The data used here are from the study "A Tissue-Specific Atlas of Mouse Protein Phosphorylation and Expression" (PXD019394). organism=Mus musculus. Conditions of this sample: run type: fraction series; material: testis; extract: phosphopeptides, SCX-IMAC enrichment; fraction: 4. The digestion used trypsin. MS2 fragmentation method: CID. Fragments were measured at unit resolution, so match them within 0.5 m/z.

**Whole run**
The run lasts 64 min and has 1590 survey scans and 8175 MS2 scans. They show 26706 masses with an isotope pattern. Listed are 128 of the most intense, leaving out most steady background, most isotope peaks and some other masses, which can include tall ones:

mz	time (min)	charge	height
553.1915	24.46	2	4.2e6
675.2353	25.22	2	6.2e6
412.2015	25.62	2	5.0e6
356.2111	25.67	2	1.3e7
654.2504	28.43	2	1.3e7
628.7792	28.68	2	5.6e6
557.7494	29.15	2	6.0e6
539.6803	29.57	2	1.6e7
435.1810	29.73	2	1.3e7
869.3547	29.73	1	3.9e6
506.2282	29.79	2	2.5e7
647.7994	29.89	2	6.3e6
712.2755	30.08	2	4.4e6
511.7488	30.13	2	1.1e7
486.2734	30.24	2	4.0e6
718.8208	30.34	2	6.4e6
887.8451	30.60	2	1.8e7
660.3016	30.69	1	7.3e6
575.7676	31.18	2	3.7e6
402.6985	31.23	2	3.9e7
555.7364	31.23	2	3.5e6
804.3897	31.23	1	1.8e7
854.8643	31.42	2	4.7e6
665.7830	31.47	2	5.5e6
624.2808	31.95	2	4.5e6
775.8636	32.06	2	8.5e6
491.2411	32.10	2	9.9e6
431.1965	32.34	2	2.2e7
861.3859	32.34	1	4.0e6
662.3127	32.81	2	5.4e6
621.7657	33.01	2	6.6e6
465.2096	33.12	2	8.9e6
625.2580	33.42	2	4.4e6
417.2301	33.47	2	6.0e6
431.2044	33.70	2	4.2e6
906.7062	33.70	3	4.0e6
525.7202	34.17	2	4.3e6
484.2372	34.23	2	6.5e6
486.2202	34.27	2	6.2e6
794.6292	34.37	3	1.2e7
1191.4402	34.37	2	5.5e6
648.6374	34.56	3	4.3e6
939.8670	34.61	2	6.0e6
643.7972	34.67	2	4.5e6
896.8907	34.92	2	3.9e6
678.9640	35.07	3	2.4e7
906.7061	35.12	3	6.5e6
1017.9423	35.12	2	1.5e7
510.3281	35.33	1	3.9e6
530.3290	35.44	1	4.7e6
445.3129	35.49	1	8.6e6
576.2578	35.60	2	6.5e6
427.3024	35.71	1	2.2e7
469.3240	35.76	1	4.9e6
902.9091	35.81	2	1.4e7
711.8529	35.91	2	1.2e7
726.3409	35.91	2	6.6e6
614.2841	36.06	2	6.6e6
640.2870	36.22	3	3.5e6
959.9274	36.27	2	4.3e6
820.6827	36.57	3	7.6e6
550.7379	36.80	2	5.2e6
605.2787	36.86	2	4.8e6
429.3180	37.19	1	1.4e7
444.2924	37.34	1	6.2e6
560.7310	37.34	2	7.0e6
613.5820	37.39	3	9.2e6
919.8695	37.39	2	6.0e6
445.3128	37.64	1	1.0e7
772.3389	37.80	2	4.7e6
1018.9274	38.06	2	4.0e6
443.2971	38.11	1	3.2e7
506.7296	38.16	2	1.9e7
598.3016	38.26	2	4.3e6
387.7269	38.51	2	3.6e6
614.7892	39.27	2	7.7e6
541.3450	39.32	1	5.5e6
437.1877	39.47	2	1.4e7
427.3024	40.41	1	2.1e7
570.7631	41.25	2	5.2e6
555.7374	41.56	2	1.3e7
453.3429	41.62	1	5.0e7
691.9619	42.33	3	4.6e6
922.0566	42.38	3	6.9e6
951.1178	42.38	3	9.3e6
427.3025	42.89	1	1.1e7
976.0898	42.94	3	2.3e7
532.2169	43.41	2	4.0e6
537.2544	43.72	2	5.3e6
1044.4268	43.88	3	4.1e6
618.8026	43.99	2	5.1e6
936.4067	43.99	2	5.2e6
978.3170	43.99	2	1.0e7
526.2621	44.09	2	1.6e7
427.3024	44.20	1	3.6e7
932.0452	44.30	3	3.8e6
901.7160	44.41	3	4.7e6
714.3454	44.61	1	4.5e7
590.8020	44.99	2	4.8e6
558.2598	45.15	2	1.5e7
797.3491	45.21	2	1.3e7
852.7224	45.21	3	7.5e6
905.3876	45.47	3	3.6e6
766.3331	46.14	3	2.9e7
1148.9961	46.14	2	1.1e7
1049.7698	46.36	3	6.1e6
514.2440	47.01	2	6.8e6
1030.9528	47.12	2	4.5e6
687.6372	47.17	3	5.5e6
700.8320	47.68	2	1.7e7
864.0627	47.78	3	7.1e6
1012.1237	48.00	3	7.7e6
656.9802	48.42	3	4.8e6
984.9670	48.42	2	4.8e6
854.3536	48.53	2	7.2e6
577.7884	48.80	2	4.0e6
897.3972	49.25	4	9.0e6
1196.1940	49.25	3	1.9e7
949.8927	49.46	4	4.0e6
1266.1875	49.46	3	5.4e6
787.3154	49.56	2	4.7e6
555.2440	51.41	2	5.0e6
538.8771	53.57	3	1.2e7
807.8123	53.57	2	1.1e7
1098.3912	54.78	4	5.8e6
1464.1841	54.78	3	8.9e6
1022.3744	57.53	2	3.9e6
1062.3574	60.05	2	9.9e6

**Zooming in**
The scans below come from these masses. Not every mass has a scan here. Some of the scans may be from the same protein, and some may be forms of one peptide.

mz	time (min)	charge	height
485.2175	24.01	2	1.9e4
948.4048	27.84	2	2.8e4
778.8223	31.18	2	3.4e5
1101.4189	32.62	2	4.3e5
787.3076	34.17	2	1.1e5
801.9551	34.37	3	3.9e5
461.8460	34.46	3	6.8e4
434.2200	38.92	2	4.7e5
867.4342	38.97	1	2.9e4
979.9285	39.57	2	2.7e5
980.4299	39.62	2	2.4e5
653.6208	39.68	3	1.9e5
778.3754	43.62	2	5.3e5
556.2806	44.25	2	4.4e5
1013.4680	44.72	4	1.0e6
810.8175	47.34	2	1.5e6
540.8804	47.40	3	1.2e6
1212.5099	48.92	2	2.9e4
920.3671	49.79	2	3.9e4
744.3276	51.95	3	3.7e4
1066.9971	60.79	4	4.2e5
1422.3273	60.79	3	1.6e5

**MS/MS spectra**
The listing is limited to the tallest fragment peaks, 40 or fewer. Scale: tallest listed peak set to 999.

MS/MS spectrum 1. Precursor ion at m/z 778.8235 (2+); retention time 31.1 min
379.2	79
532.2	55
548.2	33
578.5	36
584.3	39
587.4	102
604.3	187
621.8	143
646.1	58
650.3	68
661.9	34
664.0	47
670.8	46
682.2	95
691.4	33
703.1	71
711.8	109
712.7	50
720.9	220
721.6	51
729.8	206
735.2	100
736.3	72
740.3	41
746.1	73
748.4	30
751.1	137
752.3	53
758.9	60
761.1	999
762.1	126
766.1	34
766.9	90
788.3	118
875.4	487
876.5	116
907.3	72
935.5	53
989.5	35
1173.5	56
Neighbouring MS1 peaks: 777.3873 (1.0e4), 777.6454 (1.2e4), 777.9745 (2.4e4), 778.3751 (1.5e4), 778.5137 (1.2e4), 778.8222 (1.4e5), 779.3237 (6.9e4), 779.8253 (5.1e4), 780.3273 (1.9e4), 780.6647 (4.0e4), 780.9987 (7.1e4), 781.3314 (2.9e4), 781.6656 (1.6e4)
Match: ESS[Phospho]PSNSPSPQGFR (95%)
Peaks accounted for:
- 875.4: y8
- 729.8: precursor-H3PO4++
- 604.3: y5
- 621.8: y12-H3PO4++
- 751.1: b7-H2O
- 788.3: y7
- 876.5: y8 isotope
- 587.4: y11++
- 682.2: b6
- 379.2: y3
- 1173.5: y11
- 664.0: b6-H2O
- 670.8: y12++
- 584.3: b6-H3PO4
- 989.5: y9
- 691.4: y6

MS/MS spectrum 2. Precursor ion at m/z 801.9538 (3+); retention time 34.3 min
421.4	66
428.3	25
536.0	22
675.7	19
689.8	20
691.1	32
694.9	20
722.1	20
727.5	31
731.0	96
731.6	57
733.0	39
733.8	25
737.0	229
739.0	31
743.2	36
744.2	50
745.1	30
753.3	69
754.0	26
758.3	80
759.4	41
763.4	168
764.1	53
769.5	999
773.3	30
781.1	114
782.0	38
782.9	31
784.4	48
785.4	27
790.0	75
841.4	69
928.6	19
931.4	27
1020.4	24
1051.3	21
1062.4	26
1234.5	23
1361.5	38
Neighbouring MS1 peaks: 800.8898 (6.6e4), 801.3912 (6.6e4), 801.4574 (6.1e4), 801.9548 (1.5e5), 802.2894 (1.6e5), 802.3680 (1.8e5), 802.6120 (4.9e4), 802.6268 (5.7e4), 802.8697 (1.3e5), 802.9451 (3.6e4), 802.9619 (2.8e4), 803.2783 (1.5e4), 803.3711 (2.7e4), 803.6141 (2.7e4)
Match: unknown

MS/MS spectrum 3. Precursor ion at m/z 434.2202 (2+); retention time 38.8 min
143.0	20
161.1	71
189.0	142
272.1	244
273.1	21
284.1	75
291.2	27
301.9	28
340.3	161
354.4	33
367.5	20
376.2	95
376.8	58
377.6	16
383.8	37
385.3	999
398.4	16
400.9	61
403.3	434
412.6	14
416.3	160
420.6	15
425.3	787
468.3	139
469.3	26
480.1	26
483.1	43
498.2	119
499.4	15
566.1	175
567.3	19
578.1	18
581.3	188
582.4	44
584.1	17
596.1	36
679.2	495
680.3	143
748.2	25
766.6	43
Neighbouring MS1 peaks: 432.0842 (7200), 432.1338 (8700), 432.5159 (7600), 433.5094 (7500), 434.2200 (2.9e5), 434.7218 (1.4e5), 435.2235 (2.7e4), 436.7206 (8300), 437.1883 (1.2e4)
Match: TSLT[Phospho]LPR (99%)
Peaks accounted for:
- 425.3: precursor-H2O++
- 679.2: y5
- 272.1: y2
- 581.3: y5-H3PO4
- 566.1: y4
- 340.3: y5++
- 680.3: y5 isotope
- 189.0: b2
- 468.3: y4-H3PO4
- 498.2: b5-H3PO4
- 284.1: b3-H2O
- 161.1: a2
- 582.4: y5-H3PO4 isotope
- 483.1: b4
- 383.8: y6++
- 596.1: b5
- 291.2: y5-H3PO4++
- 469.3: y4-H3PO4 isotope
- 748.2: y6-H2O
- 567.3: y4 isotope
- 499.4: b5-H3PO4 isotope

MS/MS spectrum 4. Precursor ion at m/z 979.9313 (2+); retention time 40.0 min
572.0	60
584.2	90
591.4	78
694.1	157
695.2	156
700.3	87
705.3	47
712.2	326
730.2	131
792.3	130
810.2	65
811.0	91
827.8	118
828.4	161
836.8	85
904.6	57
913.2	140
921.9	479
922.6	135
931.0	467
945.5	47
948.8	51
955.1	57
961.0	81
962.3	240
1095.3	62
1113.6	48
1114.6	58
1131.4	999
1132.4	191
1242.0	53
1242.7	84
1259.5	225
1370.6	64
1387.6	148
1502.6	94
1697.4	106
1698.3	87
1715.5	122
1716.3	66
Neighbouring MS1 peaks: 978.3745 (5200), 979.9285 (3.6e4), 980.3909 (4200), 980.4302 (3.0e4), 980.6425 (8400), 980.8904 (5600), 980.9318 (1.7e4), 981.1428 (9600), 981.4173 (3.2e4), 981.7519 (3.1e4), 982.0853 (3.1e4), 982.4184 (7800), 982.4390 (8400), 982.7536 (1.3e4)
Match: TSS[Phospho]TDQQPNQSNFSLPK (65%); else TS[Phospho]STDQQPNQSNFSLPK (25%)
Peaks accounted for, taking the likeliest candidate:
- 1131.4: y10
- 931.0: precursor-H3PO4++
- 1259.5: y11
- 1132.4: y10 isotope
- 694.1: y12++
- 1387.6: y12
- 730.2: b7-H3PO4
- 792.3: y7
- 1715.5: b15
- 1502.6: y13
- 811.0: b7-NH3
- 700.3: b6
- 836.8: y15-H3PO4++
- 591.4: y5
- 1716.3: b15 isotope
- 810.2: b7-H2O
- 1370.6: y12-NH3
- 572.0: b5
- 1113.6: y10-H2O
- 705.3: y6

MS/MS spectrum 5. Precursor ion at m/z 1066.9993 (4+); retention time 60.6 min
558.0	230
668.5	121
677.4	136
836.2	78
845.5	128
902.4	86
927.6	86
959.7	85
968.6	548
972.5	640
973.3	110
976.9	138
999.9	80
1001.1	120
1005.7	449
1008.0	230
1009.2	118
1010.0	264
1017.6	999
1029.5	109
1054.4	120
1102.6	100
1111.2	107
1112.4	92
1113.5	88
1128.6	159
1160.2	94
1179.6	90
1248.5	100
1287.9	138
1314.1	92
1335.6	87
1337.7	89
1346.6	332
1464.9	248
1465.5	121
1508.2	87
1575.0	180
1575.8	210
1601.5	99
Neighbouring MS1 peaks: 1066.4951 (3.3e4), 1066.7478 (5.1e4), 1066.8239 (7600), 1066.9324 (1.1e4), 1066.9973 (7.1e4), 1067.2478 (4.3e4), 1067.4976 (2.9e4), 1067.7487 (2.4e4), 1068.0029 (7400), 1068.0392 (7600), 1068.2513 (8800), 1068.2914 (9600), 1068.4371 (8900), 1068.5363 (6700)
Match: LLPEPLQASLWSPSAVC[Carbamidomethyl]GMTT[Phospho]PPTS[Phospho]PGNVPADLSHPYSK picked at isotope +2 (40%); else LLPEPLQASLWSPSAVC[Carbamidomethyl]GMT[Phospho]TPPTS[Phospho]PGNVPADLSHPYSK picked at isotope +2 (15%); else LLPEPLQASLWSPS[Phospho]AVC[Carbamidomethyl]GMTTPPTS[Phospho]PGNVPADLSHPYSK picked at isotope +2 (10%); else LLPEPLQASLWS[Phospho]PSAVC[Carbamidomethyl]GMTTPPTS[Phospho]PGNVPADLSHPYSK picked at isotope +2 (5%); else none of these (30%)
Peaks accounted for, taking the likeliest candidate:
- 1017.6: y9
- 972.5: y18++
- 1005.7: y28+++
- 1346.6: y37+++
- 1464.9: y27++
- 558.0: y10++
- 1575.0: b30-H3PO4++
- 976.9: y27+++
- 1287.9: y23++
- 845.5: b8-NH3 or b16++
- 668.5: b12++
- 1248.5: b11 or b23-H2O++
- 1601.5: y29++
- 1160.2: b22-H3PO4++
- 1314.1: y36+++
- 1508.2: y28++
- 1335.6: b12
- 999.9: y28-H2O+++

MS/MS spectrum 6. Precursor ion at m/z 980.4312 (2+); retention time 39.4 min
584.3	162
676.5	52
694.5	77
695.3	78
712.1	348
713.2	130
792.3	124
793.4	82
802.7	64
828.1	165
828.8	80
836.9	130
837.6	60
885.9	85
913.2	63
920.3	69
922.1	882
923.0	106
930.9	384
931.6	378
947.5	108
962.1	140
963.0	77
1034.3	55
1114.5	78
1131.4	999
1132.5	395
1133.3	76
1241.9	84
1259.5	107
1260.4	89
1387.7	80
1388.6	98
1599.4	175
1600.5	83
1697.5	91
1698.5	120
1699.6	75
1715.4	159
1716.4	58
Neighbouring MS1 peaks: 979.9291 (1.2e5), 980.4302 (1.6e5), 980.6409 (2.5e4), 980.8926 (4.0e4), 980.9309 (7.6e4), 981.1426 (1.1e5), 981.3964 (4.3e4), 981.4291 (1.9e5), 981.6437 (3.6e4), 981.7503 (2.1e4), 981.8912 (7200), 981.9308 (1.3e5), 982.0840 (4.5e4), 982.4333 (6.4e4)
Match: TSS[Phospho]TDQQPNQSNFSLPK picked at isotope +1 (50%); else TSST[Phospho]DQQPNQSNFSLPK picked at isotope +1 (45%)
Peaks accounted for, taking the likeliest candidate:
- 1131.4: y10
- 1132.5: y10 isotope
- 930.9: precursor-H3PO4++
- 828.1: b7
- 1715.4: b15
- 836.9: y15-H3PO4++
- 792.3: y7
- 1698.5: b15-NH3
- 1259.5: y11
- 1697.5: b15-H2O
- 1260.4: y11 isotope
- 885.9: y15++
- 793.4: y7 isotope
- 1387.7: y12
- 1114.5: y10-NH3
- 694.5: y12++
- 1699.6: b15-NH3 isotope
- 802.7: y14++
- 1716.4: b15 isotope
- 1034.3: y9

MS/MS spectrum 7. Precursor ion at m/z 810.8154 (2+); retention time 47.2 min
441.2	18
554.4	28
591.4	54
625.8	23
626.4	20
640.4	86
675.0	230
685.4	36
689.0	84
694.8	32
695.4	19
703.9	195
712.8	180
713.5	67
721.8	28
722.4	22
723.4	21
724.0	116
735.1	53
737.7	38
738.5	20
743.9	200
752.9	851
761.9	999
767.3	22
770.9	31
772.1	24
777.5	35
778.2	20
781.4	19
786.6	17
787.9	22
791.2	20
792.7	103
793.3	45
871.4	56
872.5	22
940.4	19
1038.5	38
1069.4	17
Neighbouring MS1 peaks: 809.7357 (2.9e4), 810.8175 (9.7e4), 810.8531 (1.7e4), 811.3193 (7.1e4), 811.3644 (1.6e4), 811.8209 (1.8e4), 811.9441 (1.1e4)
Match: SSS[Phospho]IQS[Phospho]WMLHER (90%)
Peaks accounted for:
- 761.9: precursor-H3PO4++
- 675.0: b11-H3PO4++ or y10-H3PO4++
- 724.0: y10++ or b11++
- 640.4: y9++
- 871.4: y6
- 591.4: y9-H3PO4++
- 1038.5: y7
- 685.4: y5
- 554.4: y4
- 767.3: y11++
- 872.5: y6 isotope
- 940.4: y7-H3PO4
- 441.2: y3

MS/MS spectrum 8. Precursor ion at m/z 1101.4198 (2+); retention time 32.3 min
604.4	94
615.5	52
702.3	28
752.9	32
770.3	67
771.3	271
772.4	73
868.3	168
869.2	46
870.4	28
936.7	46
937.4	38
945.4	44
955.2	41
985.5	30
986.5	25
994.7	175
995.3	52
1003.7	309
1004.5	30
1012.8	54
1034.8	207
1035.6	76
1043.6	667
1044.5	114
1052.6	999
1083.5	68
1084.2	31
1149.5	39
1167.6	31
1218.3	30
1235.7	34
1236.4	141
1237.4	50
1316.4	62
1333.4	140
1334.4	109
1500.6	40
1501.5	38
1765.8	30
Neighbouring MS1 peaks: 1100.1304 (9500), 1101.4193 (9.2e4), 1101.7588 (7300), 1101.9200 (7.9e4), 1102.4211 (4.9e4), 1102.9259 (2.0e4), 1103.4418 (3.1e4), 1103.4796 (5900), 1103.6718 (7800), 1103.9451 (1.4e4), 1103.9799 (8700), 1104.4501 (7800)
Match: SEIRESSPS[Phospho]NS[Phospho]PS[Phospho]PQGFR (35%); else SEIRESS[Phospho]PSNS[Phospho]PS[Phospho]PQGFR (35%); else SEIRESS[Phospho]PS[Phospho]NS[Phospho]PSPQGFR (5%); else SEIRESS[Phospho]PS[Phospho]NSPS[Phospho]PQGFR (5%); else none of these (20%)
Peaks accounted for, taking the likeliest candidate:
- 1052.6: precursor-H3PO4++
- 771.3: y6 or b7-H2O
- 868.3: y7
- 1236.4: b11-H3PO4
- 1333.4: b12-H3PO4
- 604.4: y5
- 770.3: y7-H3PO4
- 615.5: b5
- 1237.4: b11-H3PO4 isotope
- 869.2: y7 isotope
- 955.2: b9-H3PO4
- 937.4: y8-H3PO4
- 1167.6: b10
- 1218.3: y10-H3PO4
- 702.3: b6

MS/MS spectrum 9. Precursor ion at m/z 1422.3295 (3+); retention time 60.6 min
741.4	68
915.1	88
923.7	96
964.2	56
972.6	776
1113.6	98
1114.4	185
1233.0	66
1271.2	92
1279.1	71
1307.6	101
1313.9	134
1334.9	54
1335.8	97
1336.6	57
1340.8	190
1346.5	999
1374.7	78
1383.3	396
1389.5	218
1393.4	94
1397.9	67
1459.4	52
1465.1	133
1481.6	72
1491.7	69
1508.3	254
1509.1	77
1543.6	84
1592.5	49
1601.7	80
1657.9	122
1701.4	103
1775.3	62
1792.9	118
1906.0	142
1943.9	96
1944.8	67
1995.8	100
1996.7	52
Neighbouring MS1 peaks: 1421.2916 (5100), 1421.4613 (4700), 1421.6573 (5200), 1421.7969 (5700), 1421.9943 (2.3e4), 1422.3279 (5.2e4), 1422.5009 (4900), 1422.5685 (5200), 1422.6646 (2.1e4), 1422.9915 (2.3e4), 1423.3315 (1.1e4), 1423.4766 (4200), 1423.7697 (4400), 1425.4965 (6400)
Match: LLPEPLQASLWSPSAVC[Carbamidomethyl]GMTT[Phospho]PPTS[Phospho]PGNVPADLSHPYSK picked at isotope +2 (20%); else LLPEPLQASLWSPS[Phospho]AVC[Carbamidomethyl]GMTTPPTS[Phospho]PGNVPADLSHPYSK picked at isotope +2 (20%); else LLPEPLQASLWS[Phospho]PSAVC[Carbamidomethyl]GMTTPPTS[Phospho]PGNVPADLSHPYSK picked at isotope +2 (20%); else LLPEPLQASLWSPSAVC[Carbamidomethyl]GMT[Phospho]TPPTS[Phospho]PGNVPADLSHPYSK picked at isotope +2 (10%); else none of these (30%)
Peaks accounted for, taking the likeliest candidate:
- 1346.5: y37+++
- 972.6: y18++
- 1508.3: y28++
- 1389.5: precursor-H3PO4+++
- 1114.4: y10
- 1906.0: y35++
- 1313.9: y37-H3PO4+++ or y36+++
- 1465.1: y27++
- 1657.9: y30++
- 1701.4: y31++
- 1113.6: y20++
- 1335.8: b12
- 1943.9: y18
- 923.7: y18-H3PO4++ or y17++
- 1271.2: y35+++
- 1481.6: y14
- 741.4: y14++
- 1944.8: y18 isotope
- 1336.6: b12 isotope

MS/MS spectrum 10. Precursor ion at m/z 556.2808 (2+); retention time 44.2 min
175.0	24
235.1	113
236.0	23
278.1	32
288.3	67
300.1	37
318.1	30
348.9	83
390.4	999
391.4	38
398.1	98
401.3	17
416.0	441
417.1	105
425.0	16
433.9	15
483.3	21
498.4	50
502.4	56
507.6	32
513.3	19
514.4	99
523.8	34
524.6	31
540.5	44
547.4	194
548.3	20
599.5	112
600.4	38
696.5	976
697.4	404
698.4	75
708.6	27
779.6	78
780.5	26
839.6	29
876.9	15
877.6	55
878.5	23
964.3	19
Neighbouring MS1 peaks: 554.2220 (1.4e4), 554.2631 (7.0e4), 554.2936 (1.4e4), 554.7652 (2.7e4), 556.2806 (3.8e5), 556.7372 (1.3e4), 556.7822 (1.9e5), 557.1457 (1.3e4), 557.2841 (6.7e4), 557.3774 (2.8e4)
Match: FST[Phospho]PPTILR (98%)
Peaks accounted for:
- 390.4: y7-H3PO4++
- 696.5: y6
- 416.0: b3
- 697.4: y6 isotope
- 547.4: precursor-H2O++
- 235.1: b2
- 599.5: y5
- 417.1: b3 isotope
- 398.1: b3-H2O
- 348.9: y6++
- 779.6: y7-H3PO4
- 288.3: y2
- 502.4: y4
- 877.6: y7
- 600.4: y5 isotope
- 318.1: b3-H3PO4
- 839.6: b8-H3PO4
- 780.5: y7-H3PO4 isotope
- 878.5: y7 isotope
- 513.3: b4
- 401.3: y3

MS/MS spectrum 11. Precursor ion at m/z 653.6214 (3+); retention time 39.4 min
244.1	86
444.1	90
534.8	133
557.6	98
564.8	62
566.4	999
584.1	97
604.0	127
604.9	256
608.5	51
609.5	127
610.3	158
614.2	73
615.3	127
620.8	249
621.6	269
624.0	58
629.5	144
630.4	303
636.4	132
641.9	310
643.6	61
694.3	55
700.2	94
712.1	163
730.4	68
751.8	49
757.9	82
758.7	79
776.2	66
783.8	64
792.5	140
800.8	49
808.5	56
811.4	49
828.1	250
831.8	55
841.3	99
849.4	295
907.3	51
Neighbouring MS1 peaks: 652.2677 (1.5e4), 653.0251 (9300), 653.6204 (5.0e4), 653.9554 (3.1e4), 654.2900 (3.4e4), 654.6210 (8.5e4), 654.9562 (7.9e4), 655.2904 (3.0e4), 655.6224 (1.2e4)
Match: TS[Phospho]STDQQPNQSNFSLPK (35%); else TSS[Phospho]TDQQPNQSNFSLPK (25%); else T[Phospho]SSTDQQPNQSNFSLPK (15%); else TSST[Phospho]DQQPNQSNFSLPK (10%)
Peaks accounted for, taking the likeliest candidate:
- 566.4: y10++
- 630.4: y11++
- 849.4: b15-H2O++
- 828.1: b7
- 792.5: y7
- 584.1: b10++
- 700.2: b6
- 444.1: y4
- 244.1: y2
- 730.4: b7-H3PO4
- 694.3: y12++
- 751.8: y13++

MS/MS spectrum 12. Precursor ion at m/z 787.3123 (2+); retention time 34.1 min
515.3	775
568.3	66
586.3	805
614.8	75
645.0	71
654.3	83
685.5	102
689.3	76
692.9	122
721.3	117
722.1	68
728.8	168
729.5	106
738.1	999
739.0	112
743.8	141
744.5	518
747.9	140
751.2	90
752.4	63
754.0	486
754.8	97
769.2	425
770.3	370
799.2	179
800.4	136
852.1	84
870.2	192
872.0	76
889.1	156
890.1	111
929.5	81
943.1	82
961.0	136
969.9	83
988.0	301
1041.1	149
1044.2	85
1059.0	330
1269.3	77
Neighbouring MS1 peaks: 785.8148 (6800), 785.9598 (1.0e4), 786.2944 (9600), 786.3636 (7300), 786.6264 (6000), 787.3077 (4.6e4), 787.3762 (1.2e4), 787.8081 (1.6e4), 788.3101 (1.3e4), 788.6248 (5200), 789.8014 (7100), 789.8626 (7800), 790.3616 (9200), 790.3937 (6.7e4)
Match: SC[Carbamidomethyl]S[Phospho]DDEDVAPLSAK (85%); else S[Phospho]C[Carbamidomethyl]SDDEDVAPLSAK (5%)
Peaks accounted for, taking the likeliest candidate:
- 738.1: precursor-H3PO4++
- 586.3: y6
- 515.3: y5
- 988.0: b8
- 889.1: b7
- 743.8: y13++
- 800.4: y8
- 890.1: b7 isotope
- 685.5: y7
- 929.5: y9
- 1269.3: b11
- 872.0: b7-NH3
- 614.8: y12-H3PO4++
- 645.0: b5
- 568.3: y6-H2O

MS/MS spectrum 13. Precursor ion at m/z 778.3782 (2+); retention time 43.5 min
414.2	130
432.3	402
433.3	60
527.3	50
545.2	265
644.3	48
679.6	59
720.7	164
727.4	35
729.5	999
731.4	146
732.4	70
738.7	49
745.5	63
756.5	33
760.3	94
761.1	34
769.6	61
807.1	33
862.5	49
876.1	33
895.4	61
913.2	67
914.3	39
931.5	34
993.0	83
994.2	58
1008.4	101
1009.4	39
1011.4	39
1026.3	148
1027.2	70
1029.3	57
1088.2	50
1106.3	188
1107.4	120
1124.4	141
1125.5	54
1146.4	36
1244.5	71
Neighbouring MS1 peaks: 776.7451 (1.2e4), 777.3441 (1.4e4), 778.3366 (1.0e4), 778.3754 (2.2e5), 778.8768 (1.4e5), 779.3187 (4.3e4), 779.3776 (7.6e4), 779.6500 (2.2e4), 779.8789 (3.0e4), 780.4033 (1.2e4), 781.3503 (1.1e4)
Match: TPLSQS[Phospho]MSVLPTSK (85%); else TPLS[Phospho]QSMSVLPTSK (10%); else T[Phospho]PLSQSMSVLPTSK (5%)
Peaks accounted for, taking the likeliest candidate:
- 729.5: precursor-H3PO4++
- 432.3: y4
- 545.2: y5
- 1106.3: b10-H2O
- 1026.3: b10-H3PO4
- 731.4: y7
- 1124.4: b10
- 414.2: y4-H2O
- 1244.5: y11
- 1027.2: b10-H3PO4 isotope
- 732.4: y7 isotope
- 913.2: b9-H3PO4
- 895.4: b8-NH3
- 433.3: y4 isotope
- 1029.3: y9
- 1125.5: b10 isotope
- 862.5: y8
- 644.3: y6
- 914.3: b9-H3PO4 isotope
- 1146.4: y11-H3PO4
- 727.4: b7-H3PO4
- 931.5: y9-H3PO4
- 807.1: b7-H2O

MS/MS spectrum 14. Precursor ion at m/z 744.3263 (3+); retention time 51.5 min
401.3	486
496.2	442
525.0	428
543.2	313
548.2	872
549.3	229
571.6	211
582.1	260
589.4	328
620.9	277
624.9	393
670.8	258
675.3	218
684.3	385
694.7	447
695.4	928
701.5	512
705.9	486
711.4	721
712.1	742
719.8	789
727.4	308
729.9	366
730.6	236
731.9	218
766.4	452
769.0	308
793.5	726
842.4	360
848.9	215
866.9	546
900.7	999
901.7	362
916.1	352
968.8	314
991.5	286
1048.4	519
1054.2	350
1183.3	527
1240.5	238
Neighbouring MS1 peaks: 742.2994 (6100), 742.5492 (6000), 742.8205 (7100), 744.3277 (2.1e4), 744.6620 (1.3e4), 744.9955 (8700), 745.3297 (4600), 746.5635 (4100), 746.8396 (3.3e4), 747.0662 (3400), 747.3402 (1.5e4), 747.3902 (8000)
Match: AGS[Phospho]PRGS[Phospho]PLAEGPQAFFPER (99%)
Peaks accounted for:
- 695.4: y5
- 548.2: y4
- 719.8: b15-H3PO4++
- 712.1: precursor-H3PO4+++
- 793.5: b16-H3PO4++
- 866.9: b17-H3PO4++
- 1183.3: b11
- 1048.4: y9
- 401.3: y3
- 766.4: y6
- 624.9: y11++
- 684.3: b14-H3PO4++
- 729.9: y13++
- 916.1: b17++
- 1054.2: b10
- 589.4: y10++
- 968.8: y17++
- 543.2: b11-H3PO4++
- 769.0: b15++
- 991.5: y8
- 620.9: b12++
- 1240.5: b12
- 675.3: b7-H3PO4
- 571.6: b12-H3PO4++

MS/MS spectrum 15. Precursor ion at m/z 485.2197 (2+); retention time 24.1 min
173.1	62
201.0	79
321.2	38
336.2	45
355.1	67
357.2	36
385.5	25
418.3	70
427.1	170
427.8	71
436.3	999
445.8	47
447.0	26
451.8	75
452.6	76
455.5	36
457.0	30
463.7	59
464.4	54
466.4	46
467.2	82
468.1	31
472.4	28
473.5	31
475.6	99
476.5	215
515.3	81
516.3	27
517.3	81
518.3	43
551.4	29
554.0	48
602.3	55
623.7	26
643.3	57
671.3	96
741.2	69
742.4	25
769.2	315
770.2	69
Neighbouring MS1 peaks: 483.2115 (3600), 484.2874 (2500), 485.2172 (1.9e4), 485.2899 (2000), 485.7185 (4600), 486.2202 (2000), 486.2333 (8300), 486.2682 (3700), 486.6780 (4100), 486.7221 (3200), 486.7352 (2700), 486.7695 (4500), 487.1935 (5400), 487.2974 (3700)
Match: SLS[Phospho]SPPSSK (65%); else SLSS[Phospho]PPSSK (10%); else none of these (25%)
Peaks accounted for, taking the likeliest candidate:
- 436.3: precursor-H3PO4++
- 769.2: y7
- 476.5: precursor-H2O++
- 427.1: a4
- 671.3: y7-H3PO4
- 515.3: y5
- 418.3: y4
- 770.2: y7 isotope
- 173.1: a2
- 602.3: y6
- 321.2: y3
- 357.2: b4-H3PO4
- 551.4: b6-H3PO4
- 516.3: y5 isotope

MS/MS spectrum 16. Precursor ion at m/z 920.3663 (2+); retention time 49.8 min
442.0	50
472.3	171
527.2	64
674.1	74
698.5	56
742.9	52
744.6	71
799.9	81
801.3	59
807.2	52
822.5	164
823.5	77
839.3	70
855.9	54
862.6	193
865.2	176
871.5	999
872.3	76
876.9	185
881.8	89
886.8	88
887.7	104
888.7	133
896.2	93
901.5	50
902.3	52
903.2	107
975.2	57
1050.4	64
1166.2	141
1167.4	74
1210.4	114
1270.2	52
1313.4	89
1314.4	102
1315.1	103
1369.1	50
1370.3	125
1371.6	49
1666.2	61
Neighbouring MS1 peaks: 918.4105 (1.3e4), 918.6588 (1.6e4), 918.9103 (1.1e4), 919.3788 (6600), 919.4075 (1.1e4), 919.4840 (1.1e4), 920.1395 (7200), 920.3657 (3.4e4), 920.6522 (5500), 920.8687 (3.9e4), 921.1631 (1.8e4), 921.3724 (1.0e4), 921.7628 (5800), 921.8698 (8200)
Match: [Gln->pyro-Glu]-QMNLGFGDES[Phospho]PEPEAR (90%)
Peaks accounted for:
- 871.5: precursor-H3PO4++
- 865.2: y7
- 472.3: y4
- 1166.2: y10
- 1370.3: y12
- 896.2: y8-H3PO4
- 1313.4: y11
- 1167.4: y10 isotope
- 674.1: b6
- 527.2: b5
- 975.2: b9
- 855.9: y15-H2O++
- 1270.2: b12-H3PO4
- 442.0: a4

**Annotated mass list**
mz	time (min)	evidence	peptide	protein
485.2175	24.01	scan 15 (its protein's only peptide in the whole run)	SLS[Phospho]SPPSSK (uncertain)	Nfib, if the peptide is right (rests on one peptide)
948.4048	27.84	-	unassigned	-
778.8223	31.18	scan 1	ESS[Phospho]PSNSPSPQGFR	Rab11fip1
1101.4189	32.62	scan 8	SEIRESSPS[Phospho]NS[Phospho]PS[Phospho]PQGFR (site uncertain)	Rab11fip1
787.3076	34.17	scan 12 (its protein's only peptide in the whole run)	SC[Carbamidomethyl]S[Phospho]DDEDVAPLSAK (site uncertain)	Fam193a (rests on one peptide)
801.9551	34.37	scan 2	unassigned	-
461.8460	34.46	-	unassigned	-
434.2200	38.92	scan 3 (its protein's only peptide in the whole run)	TSLT[Phospho]LPR	Rgl1 (rests on one peptide)
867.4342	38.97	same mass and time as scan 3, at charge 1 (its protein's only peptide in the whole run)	TSLT[Phospho]LPR	Rgl1 (rests on one peptide)
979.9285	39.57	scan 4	TSS[Phospho]TDQQPNQSNFSLPK (site uncertain)	Rab11fip1
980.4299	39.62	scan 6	TSS[Phospho]TDQQPNQSNFSLPK picked at isotope +1 (site uncertain)	Rab11fip1
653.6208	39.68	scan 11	TS[Phospho]STDQQPNQSNFSLPK (site uncertain)	Rab11fip1
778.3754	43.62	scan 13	TPLSQS[Phospho]MSVLPTSK (site uncertain)	Rab11fip1
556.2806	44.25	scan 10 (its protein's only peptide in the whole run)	FST[Phospho]PPTILR	Mybl1 (rests on one peptide)
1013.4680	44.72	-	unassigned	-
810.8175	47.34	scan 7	SSS[Phospho]IQS[Phospho]WMLHER	Ott
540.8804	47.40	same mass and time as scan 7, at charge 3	SSS[Phospho]IQS[Phospho]WMLHER	Ott
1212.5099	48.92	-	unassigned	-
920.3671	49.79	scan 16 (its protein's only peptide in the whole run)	[Gln->pyro-Glu]-QMNLGFGDES[Phospho]PEPEAR	Arhgap23 (rests on one peptide)
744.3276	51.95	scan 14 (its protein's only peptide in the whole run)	AGS[Phospho]PRGS[Phospho]PLAEGPQAFFPER	Ppp1r13l (rests on one peptide)
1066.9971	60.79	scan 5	LLPEPLQASLWSPSAVC[Carbamidomethyl]GMTT[Phospho]PPTS[Phospho]PGNVPADLSHPYSK picked at isotope +2 (only a guess)	Tsc1, if the peptide is right
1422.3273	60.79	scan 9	LLPEPLQASLWSPSAVC[Carbamidomethyl]GMTT[Phospho]PPTS[Phospho]PGNVPADLSHPYSK picked at isotope +2 (only a guess)	Tsc1, if the peptide is right

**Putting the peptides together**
- Scans 1, 4, 6, 8, 11 and 13: 4 peptides of Rab11 family-interacting protein 1 (Rab11fip1, Q9D620). These scans cover residues 231-244, 280-296 and 334-351 of its 645 residues.